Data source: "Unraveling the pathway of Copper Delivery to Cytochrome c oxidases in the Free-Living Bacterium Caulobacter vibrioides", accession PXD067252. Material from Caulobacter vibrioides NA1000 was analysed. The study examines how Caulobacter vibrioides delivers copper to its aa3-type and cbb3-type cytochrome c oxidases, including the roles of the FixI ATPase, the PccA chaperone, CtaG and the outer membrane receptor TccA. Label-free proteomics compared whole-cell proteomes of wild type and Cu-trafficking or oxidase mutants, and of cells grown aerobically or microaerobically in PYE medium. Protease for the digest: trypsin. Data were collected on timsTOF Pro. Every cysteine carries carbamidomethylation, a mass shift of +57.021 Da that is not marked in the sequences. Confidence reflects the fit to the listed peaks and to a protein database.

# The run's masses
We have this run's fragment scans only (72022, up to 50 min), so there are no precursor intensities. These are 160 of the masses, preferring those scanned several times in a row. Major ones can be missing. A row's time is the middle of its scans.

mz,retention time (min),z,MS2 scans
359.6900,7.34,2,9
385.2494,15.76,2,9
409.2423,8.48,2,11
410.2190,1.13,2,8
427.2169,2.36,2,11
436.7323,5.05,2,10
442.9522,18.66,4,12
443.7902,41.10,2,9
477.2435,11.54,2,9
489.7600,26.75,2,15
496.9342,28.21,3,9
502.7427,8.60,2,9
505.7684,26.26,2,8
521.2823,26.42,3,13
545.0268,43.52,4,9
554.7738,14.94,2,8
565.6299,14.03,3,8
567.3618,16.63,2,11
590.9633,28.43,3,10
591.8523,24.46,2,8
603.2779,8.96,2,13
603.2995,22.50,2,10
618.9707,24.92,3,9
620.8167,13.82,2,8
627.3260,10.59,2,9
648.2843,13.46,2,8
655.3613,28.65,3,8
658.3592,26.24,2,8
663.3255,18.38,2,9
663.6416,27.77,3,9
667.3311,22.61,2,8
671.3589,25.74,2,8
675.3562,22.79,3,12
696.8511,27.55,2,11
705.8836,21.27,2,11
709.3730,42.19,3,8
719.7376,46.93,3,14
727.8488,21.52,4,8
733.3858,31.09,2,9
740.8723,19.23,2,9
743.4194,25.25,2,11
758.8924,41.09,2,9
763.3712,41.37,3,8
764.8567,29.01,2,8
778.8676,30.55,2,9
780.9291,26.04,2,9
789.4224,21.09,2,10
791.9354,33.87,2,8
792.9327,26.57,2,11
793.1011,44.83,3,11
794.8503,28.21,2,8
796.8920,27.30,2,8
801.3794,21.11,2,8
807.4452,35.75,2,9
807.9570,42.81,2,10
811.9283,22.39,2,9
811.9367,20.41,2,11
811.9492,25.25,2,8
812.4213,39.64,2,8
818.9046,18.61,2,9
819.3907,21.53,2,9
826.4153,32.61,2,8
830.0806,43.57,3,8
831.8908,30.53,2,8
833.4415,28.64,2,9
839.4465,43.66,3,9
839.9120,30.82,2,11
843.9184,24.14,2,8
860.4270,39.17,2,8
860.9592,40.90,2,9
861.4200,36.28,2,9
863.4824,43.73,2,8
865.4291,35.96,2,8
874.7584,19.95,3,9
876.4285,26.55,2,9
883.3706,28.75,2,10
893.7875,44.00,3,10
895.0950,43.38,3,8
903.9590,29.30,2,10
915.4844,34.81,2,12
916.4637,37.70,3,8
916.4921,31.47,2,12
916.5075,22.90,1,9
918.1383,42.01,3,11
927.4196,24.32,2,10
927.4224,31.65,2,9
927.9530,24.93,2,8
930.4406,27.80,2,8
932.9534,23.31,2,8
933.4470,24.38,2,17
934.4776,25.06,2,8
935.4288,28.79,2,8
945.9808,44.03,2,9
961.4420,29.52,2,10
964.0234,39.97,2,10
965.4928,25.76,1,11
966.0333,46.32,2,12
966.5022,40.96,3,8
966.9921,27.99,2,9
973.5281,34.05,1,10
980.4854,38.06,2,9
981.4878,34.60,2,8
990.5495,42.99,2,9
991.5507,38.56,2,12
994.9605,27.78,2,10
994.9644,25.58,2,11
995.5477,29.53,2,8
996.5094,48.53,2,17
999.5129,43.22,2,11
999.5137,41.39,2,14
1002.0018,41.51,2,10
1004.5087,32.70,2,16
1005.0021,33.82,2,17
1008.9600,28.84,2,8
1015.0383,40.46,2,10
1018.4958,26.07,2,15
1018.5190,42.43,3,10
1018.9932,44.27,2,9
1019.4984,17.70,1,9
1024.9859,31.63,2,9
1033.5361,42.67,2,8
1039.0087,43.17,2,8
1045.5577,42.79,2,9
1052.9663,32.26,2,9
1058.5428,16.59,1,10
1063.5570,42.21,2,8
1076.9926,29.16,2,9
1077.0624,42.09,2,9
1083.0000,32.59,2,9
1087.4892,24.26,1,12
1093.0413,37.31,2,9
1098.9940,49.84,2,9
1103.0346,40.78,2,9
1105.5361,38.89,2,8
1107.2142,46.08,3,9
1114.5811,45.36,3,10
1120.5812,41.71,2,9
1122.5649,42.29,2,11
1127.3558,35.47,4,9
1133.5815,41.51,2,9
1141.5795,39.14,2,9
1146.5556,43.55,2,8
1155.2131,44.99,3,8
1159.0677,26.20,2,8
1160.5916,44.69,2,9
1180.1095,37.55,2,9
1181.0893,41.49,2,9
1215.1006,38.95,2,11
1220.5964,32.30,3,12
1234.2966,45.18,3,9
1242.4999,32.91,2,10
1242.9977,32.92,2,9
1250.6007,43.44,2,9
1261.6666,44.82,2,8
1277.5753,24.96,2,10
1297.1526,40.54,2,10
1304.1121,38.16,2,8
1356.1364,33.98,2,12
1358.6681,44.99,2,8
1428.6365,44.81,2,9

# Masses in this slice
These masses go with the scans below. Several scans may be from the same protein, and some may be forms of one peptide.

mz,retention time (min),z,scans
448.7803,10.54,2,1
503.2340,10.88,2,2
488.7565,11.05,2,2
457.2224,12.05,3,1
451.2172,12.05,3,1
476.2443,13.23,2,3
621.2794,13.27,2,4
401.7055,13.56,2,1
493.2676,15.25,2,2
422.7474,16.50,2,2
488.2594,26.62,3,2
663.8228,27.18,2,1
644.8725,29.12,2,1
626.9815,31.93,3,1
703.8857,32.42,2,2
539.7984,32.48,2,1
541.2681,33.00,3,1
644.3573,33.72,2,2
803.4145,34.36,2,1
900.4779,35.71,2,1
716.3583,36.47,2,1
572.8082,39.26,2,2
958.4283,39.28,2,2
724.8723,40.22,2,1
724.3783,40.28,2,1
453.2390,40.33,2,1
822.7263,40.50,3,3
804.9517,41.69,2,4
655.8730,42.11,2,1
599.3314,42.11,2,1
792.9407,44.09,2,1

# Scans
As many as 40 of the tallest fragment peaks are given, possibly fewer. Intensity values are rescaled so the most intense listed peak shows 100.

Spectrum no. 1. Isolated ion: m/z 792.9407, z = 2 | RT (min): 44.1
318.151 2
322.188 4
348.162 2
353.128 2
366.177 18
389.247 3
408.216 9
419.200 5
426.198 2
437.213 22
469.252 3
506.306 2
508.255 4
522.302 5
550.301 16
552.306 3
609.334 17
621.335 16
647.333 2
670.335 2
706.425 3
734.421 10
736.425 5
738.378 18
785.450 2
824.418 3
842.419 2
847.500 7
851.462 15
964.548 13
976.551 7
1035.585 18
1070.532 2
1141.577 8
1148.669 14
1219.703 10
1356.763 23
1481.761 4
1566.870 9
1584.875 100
What each peak is: 322.188 is int(HAL), 348.162 is b3-H2O, 366.177 is b3, 389.247 is y3, 419.200 is b4-H2O, 437.213 is b4, 522.302 is a5, 550.301 is b5, 552.306 is y4, 609.334 is y5, 621.335 is b6, 706.425 is a7, 734.421 is b7, 738.378 is y6, 847.500 is b8, 851.462 is y7, 964.548 is y8, 976.551 is b9, 1035.585 is y9, 1148.669 is y10, 1219.703 is y11, 1356.763 is y12, 1584.875 is p
Best candidate: LDHALALLEGYLTR 0.99
Protein: TetR-family transcriptional regulator (CCNA_02691, A0A0H3CAH4)

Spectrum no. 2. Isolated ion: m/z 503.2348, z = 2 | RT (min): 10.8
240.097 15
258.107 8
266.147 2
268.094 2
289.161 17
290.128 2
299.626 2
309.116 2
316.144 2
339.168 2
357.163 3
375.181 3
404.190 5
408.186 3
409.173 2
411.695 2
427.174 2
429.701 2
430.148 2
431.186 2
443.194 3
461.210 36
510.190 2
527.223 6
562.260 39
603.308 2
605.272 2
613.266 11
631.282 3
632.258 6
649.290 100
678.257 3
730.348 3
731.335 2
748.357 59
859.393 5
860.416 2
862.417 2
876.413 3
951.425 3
What each peak is: 240.097 is b2-H2O, 258.107 is b2, 289.161 is y2, 316.144 is y6-H2O²⁺, 339.168 is b3-H2O, 404.190 is y3, 429.701 is y8-H2O²⁺, 443.194 is y4-H2O, 461.210 is y4, 562.260 is y5, 631.282 is y6-H2O, 632.258 is y6-NH3, 649.290 is y6, 730.348 is y7-H2O, 731.335 is y7-NH3, 748.357 is y7, 859.393 is y8-NH3, 876.413 is y8
Best candidate: EQVSTGDNR 0.99
Protein: TonB-dependent maltose outer membrane transporter malA (malA, A0A0H3C8W8)

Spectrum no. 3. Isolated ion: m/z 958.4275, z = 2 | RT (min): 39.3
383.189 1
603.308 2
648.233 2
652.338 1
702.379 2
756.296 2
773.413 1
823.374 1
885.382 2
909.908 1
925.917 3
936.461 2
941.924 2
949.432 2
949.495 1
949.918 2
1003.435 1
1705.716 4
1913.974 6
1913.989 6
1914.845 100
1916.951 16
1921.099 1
What each peak is: 383.189 is b4, 756.296 is b7, 823.374 is y7, 885.382 is b16²⁺, 909.908 is y16²⁺, 936.461 is y8, 949.432 is p-H2O²⁺, 949.918 is p-NH3²⁺, 1705.716 is y15
Best candidate: PIGDEEDSHLGDFIEDK 0.90
Protein: RNA polymerase sigma factor RpoD (rpoD, P52324)

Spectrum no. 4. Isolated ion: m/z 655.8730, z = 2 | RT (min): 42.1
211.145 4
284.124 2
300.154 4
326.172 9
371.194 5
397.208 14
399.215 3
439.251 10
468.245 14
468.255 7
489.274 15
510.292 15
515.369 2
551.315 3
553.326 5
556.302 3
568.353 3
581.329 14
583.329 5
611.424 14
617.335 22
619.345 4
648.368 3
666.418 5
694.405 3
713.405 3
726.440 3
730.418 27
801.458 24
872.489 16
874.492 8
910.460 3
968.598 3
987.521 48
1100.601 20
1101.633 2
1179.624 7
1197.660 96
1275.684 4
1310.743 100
What each peak is: 211.145 is b2, 300.154 is int(IDA), 326.172 is int(PID), 371.194 is int(IDAA), 397.208 is int(PIDA), 439.251 is b4, 468.245 is int(PIDAA), 489.274 is y4, 510.292 is b5, 581.329 is b6, 617.335 is y5, 666.418 is a7, 694.405 is b7, 713.405 is y6-NH3, 730.418 is y6, 801.458 is y7, 872.489 is y8, 987.521 is y9, 1100.601 is y10, 1197.660 is y11, 1310.743 is p
Best candidate: LPIDAAIQSNLR 0.99
Protein: RNA polymerase sigma factor RpoD (rpoD, P52324)

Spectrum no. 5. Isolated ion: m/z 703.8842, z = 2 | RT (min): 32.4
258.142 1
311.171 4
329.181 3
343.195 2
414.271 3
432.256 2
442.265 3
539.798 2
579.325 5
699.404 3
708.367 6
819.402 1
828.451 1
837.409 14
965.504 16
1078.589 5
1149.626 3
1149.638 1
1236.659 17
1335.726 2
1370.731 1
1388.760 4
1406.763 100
What each peak is: 258.142 is b3, 311.171 is b4-H2O, 329.181 is b4, 414.271 is a5, 432.256 is y4, 442.265 is b5, 539.798 is y9²⁺, 579.325 is y5, 699.404 is b7, 708.367 is y6, 819.402 is y7-H2O, 828.451 is b8, 837.409 is y7, 965.504 is y8, 1078.589 is y9, 1149.626 is y10, 1236.659 is y11, 1335.726 is y12, 1406.763 is p
Best candidate: AVSALKEEFGSLR 0.99
Protein: Ribosome-recycling factor (frr, B8GWS0)

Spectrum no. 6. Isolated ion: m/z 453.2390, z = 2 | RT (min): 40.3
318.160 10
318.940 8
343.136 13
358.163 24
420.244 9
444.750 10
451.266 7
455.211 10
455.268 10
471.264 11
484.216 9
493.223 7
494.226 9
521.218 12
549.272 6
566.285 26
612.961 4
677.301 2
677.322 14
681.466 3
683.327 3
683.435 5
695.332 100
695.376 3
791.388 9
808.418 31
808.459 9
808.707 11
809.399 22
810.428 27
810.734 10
What each peak is: 451.266 is y3, 455.211 is b4, 521.218 is int(LEDY), 549.272 is y4-NH3, 566.285 is y4, 677.322 is y5-H2O, 695.332 is y5, 791.388 is y6-NH3, 808.418 is y6
Best candidate: PLEDYLR 0.98
Protein: Cobalt-zinc-cadmium resistance protein czcB (CCNA_02472, A0A0H3CAR0)

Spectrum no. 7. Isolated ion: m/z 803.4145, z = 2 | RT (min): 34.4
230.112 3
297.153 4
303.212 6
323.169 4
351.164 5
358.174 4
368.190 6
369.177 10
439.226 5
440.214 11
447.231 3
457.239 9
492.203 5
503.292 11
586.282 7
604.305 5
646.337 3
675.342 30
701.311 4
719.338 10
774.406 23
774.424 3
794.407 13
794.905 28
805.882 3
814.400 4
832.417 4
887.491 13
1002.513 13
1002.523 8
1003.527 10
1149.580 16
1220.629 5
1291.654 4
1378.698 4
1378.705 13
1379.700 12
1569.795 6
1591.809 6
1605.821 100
What each peak is: 230.112 is int(SAA), 297.153 is b3-H2O, 303.212 is y2, 368.190 is b4-H2O, 369.177 is b4-NH3, 439.226 is b5-H2O, 440.214 is b5-NH3, 457.239 is b5, 503.292 is y4, 604.305 is b6, 646.337 is y12²⁺, 675.342 is y6, 719.338 is b7, 774.406 is y7, 794.407 is p-H2O²⁺, 794.905 is p-NH3²⁺, 814.400 is b8-H2O, 832.417 is b8, 887.491 is y8, 1002.523 is y9, 1003.527 is y9+i, 1149.580 is y10, 1220.629 is y11, 1291.654 is y12, 1378.698 is y13, 1605.821 is p
Best candidate: QVSAAFDIVGDAEKR 0.99
Protein: DnaJ-class molecular chaperone (CCNA_02860, A0A0H3CBN0)

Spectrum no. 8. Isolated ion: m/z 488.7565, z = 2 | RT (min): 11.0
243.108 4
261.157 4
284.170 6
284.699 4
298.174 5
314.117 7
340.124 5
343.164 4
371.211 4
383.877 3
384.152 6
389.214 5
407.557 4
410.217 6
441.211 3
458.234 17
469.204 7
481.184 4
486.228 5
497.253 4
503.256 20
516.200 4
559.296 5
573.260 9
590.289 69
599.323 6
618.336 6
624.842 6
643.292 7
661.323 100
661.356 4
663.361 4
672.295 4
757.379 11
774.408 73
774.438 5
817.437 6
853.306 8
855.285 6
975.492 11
What each peak is: 243.108 is int(NQ), 261.157 is y2, 298.174 is b3-H2O, 389.214 is y3, 486.228 is y4-NH3, 503.256 is y4, 573.260 is y5-NH3, 590.289 is y5, 661.323 is y6, 757.379 is y7-NH3, 774.408 is y7
Best candidate: TTIASNQNK 0.99
Protein: DUF4139 domain-containing protein (CCNA_01090, A0A0H3C8L8)

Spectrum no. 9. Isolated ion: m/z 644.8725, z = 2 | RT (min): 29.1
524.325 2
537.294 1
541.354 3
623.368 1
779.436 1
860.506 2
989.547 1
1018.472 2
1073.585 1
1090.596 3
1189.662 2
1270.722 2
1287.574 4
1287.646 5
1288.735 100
What each peak is: 524.325 is y4-NH3, 541.354 is y4, 860.506 is y7, 989.547 is y8, 1090.596 is y9, 1189.662 is y10, 1288.735 is p
Best candidate: VVTETAFPLRR 0.90
Protein: TetR-family transcriptional regulator (CCNA_02691, A0A0H3CAH4)

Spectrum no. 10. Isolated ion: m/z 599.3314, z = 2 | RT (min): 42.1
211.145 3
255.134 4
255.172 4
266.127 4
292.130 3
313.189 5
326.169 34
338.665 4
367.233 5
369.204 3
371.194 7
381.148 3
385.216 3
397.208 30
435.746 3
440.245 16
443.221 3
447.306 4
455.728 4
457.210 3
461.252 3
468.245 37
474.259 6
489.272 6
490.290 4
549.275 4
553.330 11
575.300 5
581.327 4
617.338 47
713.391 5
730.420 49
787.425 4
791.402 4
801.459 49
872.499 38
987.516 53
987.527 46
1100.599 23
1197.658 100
Against scan 4, the neutral mass is about 113.08 Da lighter. The peaks in common include scan 4's y4, y5, y6, y7, y8, y9 and y10. Moved by the same mass: scan 4's b4 to 326.169 (b3 here), b5 to 397.208 (b4 here), b6 to 468.245 (b5 here), b7 to 581.327 (b6 here).
What each peak is: 211.145 is b2, 313.189 is int(AIQ), 326.169 is b3, 371.194 is int(IDAA), 385.216 is y3-NH3, 397.208 is b4, 468.245 is b5, 489.272 is y4, 581.327 is b6, 617.338 is y5, 713.391 is y6-NH3, 730.420 is y6, 801.459 is y7, 872.499 is y8, 987.527 is y9, 1100.599 is y10, 1197.658 is p
Best candidate: PIDAAIQSNLR 0.99
Protein: RNA polymerase sigma factor RpoD (rpoD, P52324)

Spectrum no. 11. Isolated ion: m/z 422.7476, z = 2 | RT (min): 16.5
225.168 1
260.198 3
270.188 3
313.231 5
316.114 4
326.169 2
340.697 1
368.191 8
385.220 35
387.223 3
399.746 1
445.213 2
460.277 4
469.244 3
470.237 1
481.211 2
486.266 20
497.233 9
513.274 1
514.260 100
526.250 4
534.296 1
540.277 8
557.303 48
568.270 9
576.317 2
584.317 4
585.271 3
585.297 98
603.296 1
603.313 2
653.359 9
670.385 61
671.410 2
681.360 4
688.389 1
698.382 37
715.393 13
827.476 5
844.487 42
What each peak is: 260.198 is y2, 270.188 is b2, 316.114 is int(DEA), 368.191 is b3-NH3, 385.220 is b3, 460.277 is y4, 486.266 is a4, 497.233 is b4-NH3, 514.260 is b4, 557.303 is a5, 568.270 is b5-NH3, 585.297 is b5, 670.385 is y6-H2O, 681.360 is b6-NH3, 688.389 is y6, 698.382 is b6, 844.487 is p
Best candidate: RIDEALK 0.99
Protein: Ribosome-recycling factor (frr, B8GWS0)

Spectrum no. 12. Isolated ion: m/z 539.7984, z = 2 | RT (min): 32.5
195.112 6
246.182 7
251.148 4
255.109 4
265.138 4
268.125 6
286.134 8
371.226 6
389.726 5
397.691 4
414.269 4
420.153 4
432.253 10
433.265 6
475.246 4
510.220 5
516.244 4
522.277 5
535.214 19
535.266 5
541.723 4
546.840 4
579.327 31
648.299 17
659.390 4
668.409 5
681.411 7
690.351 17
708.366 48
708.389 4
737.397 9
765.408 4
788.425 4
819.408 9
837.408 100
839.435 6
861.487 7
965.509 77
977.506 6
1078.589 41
Relative to scan 5, the neutral mass is about 328.17 Da lighter. The peaks in common include scan 5's y4, y5, y6, y7 and y8. Moved by the same mass: scan 5's b7 to 371.226 (b3 here).
What each peak is: 371.226 is b3, 432.253 is y4, 579.327 is y5, 690.351 is y6-H2O, 708.366 is y6, 819.408 is y7-H2O, 837.408 is y7, 965.509 is y8, 1078.589 is p
Best candidate: LKEEFGSLR 0.99
Protein: Ribosome-recycling factor (frr, B8GWS0)

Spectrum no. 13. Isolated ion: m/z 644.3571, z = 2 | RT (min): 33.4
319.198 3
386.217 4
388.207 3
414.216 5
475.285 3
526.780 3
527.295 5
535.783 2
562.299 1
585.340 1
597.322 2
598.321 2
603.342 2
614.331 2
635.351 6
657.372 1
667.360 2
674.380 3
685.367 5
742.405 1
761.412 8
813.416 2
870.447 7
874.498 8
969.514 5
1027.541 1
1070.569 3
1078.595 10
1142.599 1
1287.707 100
What each peak is: none
Best candidate: no peptide assigned

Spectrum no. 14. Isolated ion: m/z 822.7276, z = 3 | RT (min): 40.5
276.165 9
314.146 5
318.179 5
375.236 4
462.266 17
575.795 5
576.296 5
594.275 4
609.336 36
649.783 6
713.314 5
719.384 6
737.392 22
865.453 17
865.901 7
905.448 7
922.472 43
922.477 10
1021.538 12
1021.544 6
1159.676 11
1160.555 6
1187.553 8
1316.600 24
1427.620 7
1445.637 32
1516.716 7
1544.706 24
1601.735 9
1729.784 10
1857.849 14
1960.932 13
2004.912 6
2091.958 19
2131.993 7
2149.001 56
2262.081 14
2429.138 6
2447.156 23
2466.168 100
What each peak is: 276.165 is y2, 314.146 is int(GQQ), 318.179 is b3, 375.236 is y3, 462.266 is y4, 575.795 is y10²⁺, 576.296 is y10²⁺+i, 594.275 is b11²⁺, 609.336 is y5, 719.384 is y6-H2O, 737.392 is y6, 865.453 is y7, 905.448 is y8-NH3, 922.472 is y8, 1021.544 is y9, 1187.553 is b11, 1316.600 is b12, 1427.620 is b13-H2O, 1445.637 is b13, 1516.716 is a14, 1544.706 is b14, 1601.735 is b15, 1729.784 is b16, 1857.849 is b17, 1960.932 is y17, 2004.912 is b18, 2091.958 is b19, 2131.993 is y19-NH3, 2149.001 is y19, 2262.081 is y20, 2466.168 is p
Best candidate: FGIGMNTDHTLEEVGQQFSVTR 0.99
Protein: RNA polymerase sigma factor RpoD (rpoD, P52324)

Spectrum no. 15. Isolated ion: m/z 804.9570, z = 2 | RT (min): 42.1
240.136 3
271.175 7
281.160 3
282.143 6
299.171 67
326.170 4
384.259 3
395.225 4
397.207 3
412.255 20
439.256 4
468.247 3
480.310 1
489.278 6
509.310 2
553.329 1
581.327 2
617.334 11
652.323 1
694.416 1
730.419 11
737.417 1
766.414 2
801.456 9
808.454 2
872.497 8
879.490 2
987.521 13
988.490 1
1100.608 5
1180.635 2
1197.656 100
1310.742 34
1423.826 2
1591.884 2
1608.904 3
Against scan 4, the neutral mass is about 298.17 Da heavier. Shared peaks include scan 4's y4, y5, y6, y7, y8, y9, y10 and y11. Shifted by that mass: scan 4's b2 to 509.310 (b5 here), b4 to 737.417 (b7 here), b5 to 808.454 (b8 here), b6 to 879.490 (b9 here).
What each peak is: 271.175 is a3, 281.160 is b3-H2O, 282.143 is b3-NH3, 299.171 is b3, 326.170 is int(PID), 384.259 is a4, 395.225 is b4-NH3, 397.207 is int(PIDA), 412.255 is b4, 439.256 is int(LPID), 468.247 is int(PIDAA), 489.278 is y4, 509.310 is b5, 581.327 is int(PIDAAI), 617.334 is y5, 730.419 is y6, 737.417 is b7, 801.456 is y7, 808.454 is b8, 872.497 is y8, 879.490 is b9, 987.521 is y9, 1100.608 is y10, 1180.635 is y11-NH3, 1197.656 is y11, 1310.742 is y12, 1423.826 is y13, 1608.904 is p
Best candidate: NAILPIDAAIQSNLR 0.99
Protein: RNA polymerase sigma factor RpoD (rpoD, P52324)

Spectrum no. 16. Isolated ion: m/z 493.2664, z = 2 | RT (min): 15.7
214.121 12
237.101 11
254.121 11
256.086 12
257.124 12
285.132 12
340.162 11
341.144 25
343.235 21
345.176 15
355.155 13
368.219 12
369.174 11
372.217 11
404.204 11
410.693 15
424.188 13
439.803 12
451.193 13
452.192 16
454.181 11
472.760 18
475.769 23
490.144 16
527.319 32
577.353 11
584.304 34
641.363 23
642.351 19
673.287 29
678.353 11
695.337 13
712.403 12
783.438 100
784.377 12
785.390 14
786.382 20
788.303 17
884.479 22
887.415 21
What each peak is: 257.124 is int(AAN), 343.235 is y3, 345.176 is b4, 527.319 is y5, 641.363 is y6, 712.403 is y7, 783.438 is y8, 884.479 is y9
Best candidate: TTAANPSPVK 0.99
Protein: Uncharacterized protein (CCNA_02922, A0A0H3CBU9)

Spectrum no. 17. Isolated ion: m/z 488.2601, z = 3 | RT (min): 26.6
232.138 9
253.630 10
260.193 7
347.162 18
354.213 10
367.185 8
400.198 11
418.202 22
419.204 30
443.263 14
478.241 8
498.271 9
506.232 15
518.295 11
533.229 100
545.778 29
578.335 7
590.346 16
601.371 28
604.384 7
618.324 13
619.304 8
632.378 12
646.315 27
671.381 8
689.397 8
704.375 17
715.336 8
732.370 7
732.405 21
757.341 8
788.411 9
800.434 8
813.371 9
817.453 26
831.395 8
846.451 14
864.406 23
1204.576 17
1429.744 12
What each peak is: 232.138 is y2, 347.162 is y3, 400.198 is y4-H2O, 418.202 is y4, 533.229 is y5, 604.384 is a5, 632.378 is b5, 646.315 is y6, 671.381 is b6-H2O, 689.397 is b6, 757.341 is y7-NH3, 800.434 is b7-NH3, 813.371 is y8-H2O, 817.453 is b7, 831.395 is y8
Best candidate: KKFDLGQIDADGR 0.99
Protein: DnaJ-class molecular chaperone (CCNA_02860, A0A0H3CBN0)

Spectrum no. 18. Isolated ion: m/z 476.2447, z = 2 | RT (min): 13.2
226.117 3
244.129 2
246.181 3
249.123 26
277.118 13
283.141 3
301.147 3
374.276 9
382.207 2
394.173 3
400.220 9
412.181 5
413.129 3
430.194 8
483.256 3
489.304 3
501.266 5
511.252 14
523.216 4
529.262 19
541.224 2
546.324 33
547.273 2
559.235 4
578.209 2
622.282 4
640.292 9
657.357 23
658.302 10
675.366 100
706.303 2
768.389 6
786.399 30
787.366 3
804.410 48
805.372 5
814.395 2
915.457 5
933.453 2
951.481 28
What each peak is: none
Best candidate: not identified

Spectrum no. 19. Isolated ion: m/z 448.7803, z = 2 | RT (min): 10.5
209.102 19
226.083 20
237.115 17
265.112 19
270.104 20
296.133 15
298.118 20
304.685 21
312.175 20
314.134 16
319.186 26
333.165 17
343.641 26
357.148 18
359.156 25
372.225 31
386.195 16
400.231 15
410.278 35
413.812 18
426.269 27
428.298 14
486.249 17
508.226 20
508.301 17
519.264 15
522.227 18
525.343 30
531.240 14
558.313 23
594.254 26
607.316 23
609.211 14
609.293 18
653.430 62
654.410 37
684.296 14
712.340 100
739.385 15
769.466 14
What each peak is: 372.225 is b3, 410.278 is y4-H2O, 525.343 is y5, 653.430 is y6
Best candidate: KDKPIAPK 0.90
Protein: Cobalt-zinc-cadmium resistance protein czcB (CCNA_02472, A0A0H3CAR0)

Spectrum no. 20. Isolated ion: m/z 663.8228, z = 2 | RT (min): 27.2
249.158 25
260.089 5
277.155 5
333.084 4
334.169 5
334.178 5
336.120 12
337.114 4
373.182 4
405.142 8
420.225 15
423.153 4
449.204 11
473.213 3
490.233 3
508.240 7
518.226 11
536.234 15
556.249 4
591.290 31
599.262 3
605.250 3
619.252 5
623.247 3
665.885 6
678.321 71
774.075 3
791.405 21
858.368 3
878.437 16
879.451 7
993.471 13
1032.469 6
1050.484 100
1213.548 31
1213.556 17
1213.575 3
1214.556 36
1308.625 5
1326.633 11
What each peak is: 249.158 is a2, 260.089 is int(GDS), 277.155 is b2, 334.178 is b3, 336.120 is int(YGD), 420.225 is y3, 449.204 is b4, 508.240 is a5, 518.226 is b5-H2O, 536.234 is b5, 591.290 is y5, 678.321 is y6, 791.405 is y7, 878.437 is y8, 993.471 is y9, 1032.469 is y10-H2O, 1050.484 is y10, 1213.548 is y11, 1214.556 is y11+i, 1326.633 is p
Best candidate: IYGDSISGNCLK 0.99
Protein: Glutathione S-transferase (CCNA_01182, A0A0H3C5T7)

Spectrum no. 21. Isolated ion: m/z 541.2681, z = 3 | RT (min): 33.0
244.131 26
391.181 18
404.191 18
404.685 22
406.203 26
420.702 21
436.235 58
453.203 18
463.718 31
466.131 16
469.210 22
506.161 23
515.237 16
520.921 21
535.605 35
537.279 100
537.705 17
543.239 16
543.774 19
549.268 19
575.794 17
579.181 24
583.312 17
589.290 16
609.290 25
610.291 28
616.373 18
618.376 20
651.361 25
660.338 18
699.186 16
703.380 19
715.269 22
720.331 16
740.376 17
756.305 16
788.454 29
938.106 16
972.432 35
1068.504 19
What each peak is: 244.131 is b2, 404.191 is b7-H2O²⁺, 404.685 is b7-NH3²⁺, 436.235 is y4, 535.605 is p-NH3³⁺, 537.279 is y5, 575.794 is y10²⁺, 609.290 is b5, 720.331 is b6-H2O, 972.432 is b8, 1068.504 is b9-NH3
Best candidate: DKEVHESFLTFGGR 0.90
Protein: TonB-dependent maltose outer membrane transporter malA (malA, A0A0H3C8W8)

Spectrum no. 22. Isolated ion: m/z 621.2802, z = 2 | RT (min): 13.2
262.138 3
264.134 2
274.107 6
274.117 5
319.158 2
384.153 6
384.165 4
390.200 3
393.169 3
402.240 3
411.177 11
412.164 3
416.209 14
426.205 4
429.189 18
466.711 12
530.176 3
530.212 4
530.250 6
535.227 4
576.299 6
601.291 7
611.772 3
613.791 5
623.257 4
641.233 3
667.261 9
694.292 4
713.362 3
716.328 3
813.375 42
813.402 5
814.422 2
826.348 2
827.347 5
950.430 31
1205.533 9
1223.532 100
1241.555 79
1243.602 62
What each peak is: 262.138 is y2, 264.134 is a2, 274.117 is b2-H2O, 319.158 is y3, 384.153 is int(NPGD), 411.177 is b3-H2O, 412.164 is b3-NH3, 416.209 is y4, 429.189 is b3, 466.711 is y9-H2O²⁺, 530.250 is y5, 601.291 is y6, 623.257 is b5-H2O, 694.292 is b6-H2O, 716.328 is y7, 813.375 is y8, 826.348 is b7, 950.430 is y9, 1241.555 is p
Best candidate: QYHPDANPGDK 0.99
Protein: DnaJ-class molecular chaperone (CCNA_02860, A0A0H3CBN0)

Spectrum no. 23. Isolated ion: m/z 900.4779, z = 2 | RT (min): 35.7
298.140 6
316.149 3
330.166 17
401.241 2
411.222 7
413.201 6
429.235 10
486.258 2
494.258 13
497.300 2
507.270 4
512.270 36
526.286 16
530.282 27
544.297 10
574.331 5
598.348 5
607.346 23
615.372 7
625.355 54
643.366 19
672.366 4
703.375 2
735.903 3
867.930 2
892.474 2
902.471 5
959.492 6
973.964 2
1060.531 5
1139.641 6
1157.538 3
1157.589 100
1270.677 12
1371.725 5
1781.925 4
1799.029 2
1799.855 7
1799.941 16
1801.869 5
What each peak is: 298.140 is int(DVT-H2O), 316.149 is int(DVT), 330.166 is b3, 401.241 is a4, 411.222 is b4-H2O, 429.235 is b4, 512.270 is b5-H2O, 530.282 is b5, 574.331 is y5, 615.372 is a6, 625.355 is b6-H2O, 643.366 is b6, 703.375 is y6, 735.903 is y14²⁺, 902.471 is y8, 959.492 is y9, 1060.531 is y10, 1157.589 is y11, 1270.677 is y12, 1371.725 is y13
Best candidate: TIDVTIPTGAQEGQTLR 0.99
Protein: DnaJ-class molecular chaperone (CCNA_02860, A0A0H3CBN0)

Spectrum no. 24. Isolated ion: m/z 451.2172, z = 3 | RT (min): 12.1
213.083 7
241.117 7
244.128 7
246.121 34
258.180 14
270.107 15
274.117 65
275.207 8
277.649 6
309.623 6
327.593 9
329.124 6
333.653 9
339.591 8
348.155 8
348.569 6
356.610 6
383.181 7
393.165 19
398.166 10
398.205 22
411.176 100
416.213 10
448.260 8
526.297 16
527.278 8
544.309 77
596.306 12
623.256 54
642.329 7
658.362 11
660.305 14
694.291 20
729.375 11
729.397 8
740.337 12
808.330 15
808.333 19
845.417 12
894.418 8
What each peak is: none
Best candidate: no reliable match

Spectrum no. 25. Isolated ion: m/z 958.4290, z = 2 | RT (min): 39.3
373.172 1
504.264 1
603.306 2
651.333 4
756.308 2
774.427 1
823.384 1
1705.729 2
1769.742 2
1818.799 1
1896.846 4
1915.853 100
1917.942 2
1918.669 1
Same precursor as scan 3 and at about the same time. Recurring here: that scan's b7, y7 and y15.
What each peak is: 373.172 is y3-H2O, 504.264 is y4, 651.333 is y5, 756.308 is b7, 823.384 is y7, 1705.729 is y15, 1769.742 is b16, 1818.799 is y16, 1915.853 is p
Best candidate: PIGDEEDSHLGDFIEDK 0.90
Protein: RNA polymerase sigma factor RpoD (rpoD, P52324)

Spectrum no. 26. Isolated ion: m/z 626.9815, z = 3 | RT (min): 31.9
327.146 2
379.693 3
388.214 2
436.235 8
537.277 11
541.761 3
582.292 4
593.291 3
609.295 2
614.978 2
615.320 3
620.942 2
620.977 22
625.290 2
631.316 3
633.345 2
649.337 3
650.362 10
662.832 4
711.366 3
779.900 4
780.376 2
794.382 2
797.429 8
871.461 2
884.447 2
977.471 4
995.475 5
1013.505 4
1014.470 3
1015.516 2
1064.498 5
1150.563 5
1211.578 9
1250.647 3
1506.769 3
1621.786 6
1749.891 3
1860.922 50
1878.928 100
What each peak is: 436.235 is y4, 537.277 is y5, 541.761 is b9²⁺, 620.977 is p-H2O³⁺, 650.362 is y6, 662.832 is b11-H2O²⁺, 711.366 is b6-H2O, 797.429 is y7, 977.471 is b8-H2O, 995.475 is b8, 1013.505 is y9, 1064.498 is b9-H2O, 1150.563 is y10, 1211.578 is b10-H2O, 1506.769 is y13, 1621.786 is y14, 1749.891 is y15, 1878.928 is p
Best candidate: EKDKEVHESFLTFGGR 0.99
Protein: TonB-dependent maltose outer membrane transporter malA (malA, A0A0H3C8W8)

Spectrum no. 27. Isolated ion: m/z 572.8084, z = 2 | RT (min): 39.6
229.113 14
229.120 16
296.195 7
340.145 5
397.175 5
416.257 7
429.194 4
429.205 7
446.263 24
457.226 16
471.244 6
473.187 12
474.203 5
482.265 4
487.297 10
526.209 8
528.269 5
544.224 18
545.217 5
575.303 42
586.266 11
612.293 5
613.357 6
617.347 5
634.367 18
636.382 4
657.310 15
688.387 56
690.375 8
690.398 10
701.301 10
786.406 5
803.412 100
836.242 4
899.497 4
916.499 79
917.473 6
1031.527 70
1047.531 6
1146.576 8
What each peak is: 229.120 is b2, 446.263 is y4, 457.226 is b4, 471.244 is int(IDLE), 473.187 is int(DLED), 575.303 is y5, 688.387 is y6, 803.412 is y7, 916.499 is y8, 1031.527 is y9
Best candidate: LDIDLEDAIK 0.99
Protein: DnaJ-class molecular chaperone (CCNA_02860, A0A0H3CBN0)

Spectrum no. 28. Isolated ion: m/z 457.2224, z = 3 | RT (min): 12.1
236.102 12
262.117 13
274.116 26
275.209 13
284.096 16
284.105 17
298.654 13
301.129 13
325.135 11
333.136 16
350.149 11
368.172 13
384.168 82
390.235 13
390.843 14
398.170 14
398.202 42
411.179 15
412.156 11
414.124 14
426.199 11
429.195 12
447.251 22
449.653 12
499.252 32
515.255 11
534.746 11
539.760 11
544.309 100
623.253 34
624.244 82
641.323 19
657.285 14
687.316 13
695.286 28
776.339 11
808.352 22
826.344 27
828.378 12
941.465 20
Relative to scan 22, this peptide measures about 128.10 Da heavier. The peaks in common include scan 22's b3 and b7. Moved by the same mass: that scan's y2 to 390.235 (y3 here), y3 to 447.251 (y4 here), y4 to 544.309 (y5 here), y8 to 941.465 (y9 here).
What each peak is: 274.116 is b2-H2O, 275.209 is y2, 301.129 is int(YH), 390.235 is y3, 398.202 is int(PGDK), 411.179 is b3-H2O, 412.156 is b3-NH3, 429.195 is b3, 447.251 is y4, 539.760 is y10²⁺, 544.309 is y5, 623.253 is b5-H2O, 624.244 is b5-NH3, 641.323 is y6-NH3, 695.286 is b6-NH3, 808.352 is b7-H2O, 826.344 is b7, 941.465 is y9
Best candidate: QYHPDANPGDKK 0.99
Protein: DnaJ-class molecular chaperone (CCNA_02860, A0A0H3CBN0)

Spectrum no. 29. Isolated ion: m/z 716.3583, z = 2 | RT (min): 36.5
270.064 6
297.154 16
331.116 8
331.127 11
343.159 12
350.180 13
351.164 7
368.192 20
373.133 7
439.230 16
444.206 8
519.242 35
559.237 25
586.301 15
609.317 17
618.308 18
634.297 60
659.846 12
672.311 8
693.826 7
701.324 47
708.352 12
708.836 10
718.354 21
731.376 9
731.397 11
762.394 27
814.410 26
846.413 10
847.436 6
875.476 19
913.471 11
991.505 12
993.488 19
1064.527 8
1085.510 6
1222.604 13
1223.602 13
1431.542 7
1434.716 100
What each peak is: 297.154 is b3, 343.159 is int(VGDA), 350.180 is b4-H2O, 351.164 is b4-NH3, 368.192 is b4, 373.133 is int(GDAE), 439.230 is b5, 444.206 is y4-H2O, 519.242 is y5, 586.301 is b6, 618.308 is y6, 701.324 is b7, 731.397 is y7, 814.410 is b8, 846.413 is y8, 913.471 is b9, 993.488 is y9, 1064.527 is y10, 1085.510 is b11
Best candidate: QVS[Dehydrated]AAFDIVGDAEK 0.55
Protein: DnaJ-class molecular chaperone (CCNA_02860, A0A0H3CBN0), if the peptide is right

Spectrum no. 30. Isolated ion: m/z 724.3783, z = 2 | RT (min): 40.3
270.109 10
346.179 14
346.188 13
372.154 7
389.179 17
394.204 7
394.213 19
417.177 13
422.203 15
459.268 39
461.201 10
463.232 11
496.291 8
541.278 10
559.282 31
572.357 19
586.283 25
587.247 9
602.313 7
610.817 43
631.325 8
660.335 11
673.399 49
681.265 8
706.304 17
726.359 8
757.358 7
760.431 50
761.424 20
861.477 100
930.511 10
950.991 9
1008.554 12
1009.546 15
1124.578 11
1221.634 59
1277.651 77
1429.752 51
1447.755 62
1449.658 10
What each peak is: 270.109 is int(GPD), 346.188 is y3, 417.177 is int(GPDF), 422.203 is b5-H2O, 459.268 is y4, 461.201 is int(PDFT), 572.357 is y5, 610.817 is y11²⁺, 673.399 is y6, 757.358 is b8-H2O, 760.431 is y7, 861.477 is y8, 1008.554 is y9, 1277.651 is y12, 1447.755 is p
Best candidate: GLGPDFTSTLLNGR 0.99
Protein: TonB-dependent maltose outer membrane transporter malA (malA, A0A0H3C8W8)

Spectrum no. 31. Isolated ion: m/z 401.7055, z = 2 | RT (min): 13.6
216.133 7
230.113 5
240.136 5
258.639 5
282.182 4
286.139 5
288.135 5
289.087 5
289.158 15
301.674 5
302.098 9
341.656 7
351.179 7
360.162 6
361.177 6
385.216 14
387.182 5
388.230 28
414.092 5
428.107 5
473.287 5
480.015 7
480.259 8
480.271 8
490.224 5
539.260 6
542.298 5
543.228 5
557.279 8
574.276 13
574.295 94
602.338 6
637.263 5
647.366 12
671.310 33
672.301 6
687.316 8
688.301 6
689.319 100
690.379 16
What each peak is: 286.139 is b3, 289.158 is y2, 302.098 is int(DGE), 388.230 is y3, 574.295 is y5, 671.310 is y6-H2O, 672.301 is y6-NH3, 689.319 is y6
Best candidate: LDGEVNR 0.99
Protein: Cobalt-zinc-cadmium resistance protein czcB (CCNA_02472, A0A0H3CAR0)

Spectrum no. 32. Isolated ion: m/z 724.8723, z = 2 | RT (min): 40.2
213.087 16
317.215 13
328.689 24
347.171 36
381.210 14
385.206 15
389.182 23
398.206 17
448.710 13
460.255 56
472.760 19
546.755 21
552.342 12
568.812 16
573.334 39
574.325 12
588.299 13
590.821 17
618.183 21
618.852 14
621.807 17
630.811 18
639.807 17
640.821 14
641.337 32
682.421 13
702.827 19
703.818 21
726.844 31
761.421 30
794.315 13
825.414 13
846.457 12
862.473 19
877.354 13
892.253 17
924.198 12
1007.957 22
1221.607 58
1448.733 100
Against scan 30, this peptide measures about 0.99 Da heavier. Moved by the same mass: scan 30's y3 to 347.171, y4 to 460.255, y5 to 573.334, y7 to 761.421, y8 to 862.473.
What each peak is: 347.171 is y3, 381.210 is y7²⁺, 460.255 is y4, 573.334 is y5, 630.811 is y12-H2O²⁺, 639.807 is y12²⁺, 761.421 is y7, 862.473 is y8, 1221.607 is y11, 1448.733 is p
Best candidate: GLGPDFTSTLLN[Deamidated]GR 0.90
Protein: TonB-dependent maltose outer membrane transporter malA (malA, A0A0H3C8W8)

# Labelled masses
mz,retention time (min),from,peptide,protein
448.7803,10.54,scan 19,KDKPIAPK,Cobalt-zinc-cadmium resistance protein czcB (A0A0H3CAR0)
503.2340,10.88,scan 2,EQVSTGDNR,malA
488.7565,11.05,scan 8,TTIASNQNK,DUF4139 domain-containing protein (A0A0H3C8L8)
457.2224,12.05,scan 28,QYHPDANPGDKK,DnaJ-class molecular chaperone (A0A0H3CBN0)
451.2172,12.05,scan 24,unknown,-
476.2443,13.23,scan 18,unknown,-
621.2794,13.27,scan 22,QYHPDANPGDK,DnaJ-class molecular chaperone (A0A0H3CBN0)
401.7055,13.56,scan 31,LDGEVNR,Cobalt-zinc-cadmium resistance protein czcB (A0A0H3CAR0)
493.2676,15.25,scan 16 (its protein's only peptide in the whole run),TTAANPSPVK,Uncharacterized protein (A0A0H3CBU9) (rests on one peptide)
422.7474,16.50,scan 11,RIDEALK,frr
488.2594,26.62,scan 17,KKFDLGQIDADGR,DnaJ-class molecular chaperone (A0A0H3CBN0)
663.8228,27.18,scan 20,IYGDSISGNCLK,Glutathione S-transferase (A0A0H3C5T7)
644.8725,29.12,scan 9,VVTETAFPLRR,TetR-family transcriptional regulator (A0A0H3CAH4)
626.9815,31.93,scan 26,EKDKEVHESFLTFGGR,malA
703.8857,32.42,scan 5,AVSALKEEFGSLR,frr
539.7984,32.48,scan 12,LKEEFGSLR,frr
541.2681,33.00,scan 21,DKEVHESFLTFGGR,malA
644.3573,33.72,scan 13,unknown,-
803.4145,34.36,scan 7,QVSAAFDIVGDAEKR,DnaJ-class molecular chaperone (A0A0H3CBN0)
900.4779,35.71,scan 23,TIDVTIPTGAQEGQTLR,DnaJ-class molecular chaperone (A0A0H3CBN0)
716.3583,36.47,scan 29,QVS[Dehydrated]AAFDIVGDAEK (uncertain),"DnaJ-class molecular chaperone (A0A0H3CBN0), if the peptide is right"
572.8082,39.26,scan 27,LDIDLEDAIK,DnaJ-class molecular chaperone (A0A0H3CBN0)
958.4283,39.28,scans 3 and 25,PIGDEEDSHLGDFIEDK,rpoD
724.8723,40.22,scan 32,GLGPDFTSTLLN[Deamidated]GR,malA
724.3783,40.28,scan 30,GLGPDFTSTLLNGR,malA
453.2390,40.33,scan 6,PLEDYLR,Cobalt-zinc-cadmium resistance protein czcB (A0A0H3CAR0)
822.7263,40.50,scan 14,FGIGMNTDHTLEEVGQQFSVTR,rpoD
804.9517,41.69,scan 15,NAILPIDAAIQSNLR,rpoD
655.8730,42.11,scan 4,LPIDAAIQSNLR,rpoD
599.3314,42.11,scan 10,PIDAAIQSNLR,rpoD
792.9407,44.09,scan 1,LDHALALLEGYLTR,TetR-family transcriptional regulator (A0A0H3CAH4)

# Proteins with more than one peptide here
- Scans 1 and 9: 2 peptides of TetR-family transcriptional regulator (CCNA_02691, A0A0H3CAH4). These scans cover residues 142-152 and 212-225 of its 230 residues.
- Scans 2, 21, 26, 30 and 32: 4 peptides of TonB-dependent maltose outer membrane transporter malA (malA, A0A0H3C8W8). These scans cover residues 112-134 and 484-499 of its 921 residues.
- Scans 3, 4, 10, 14, 15 and 25: 5 peptides of RNA polymerase sigma factor RpoD (rpoD, P52324). These scans cover residues 549-580 and 602-623 of its 652 residues.
- Scans 5, 11 and 12: 3 peptides of Ribosome-recycling factor (frr, B8GWS0). These scans cover residues 19-31 and 173-179 of its 188 residues.
- Scans 6, 19 and 31: 3 peptides of Cobalt-zinc-cadmium resistance protein czcB (CCNA_02472, A0A0H3CAR0). These scans cover residues 82-89, 100-106 and 111-117 of its 420 residues.
- Scans 7, 17, 22, 23, 27 and 28: 6 peptides of DnaJ-class molecular chaperone (CCNA_02860, A0A0H3CBN0). These scans cover residues 30-41, 48-75, 151-160 and 173-189 of its 314 residues. Scan 29 may belong here too.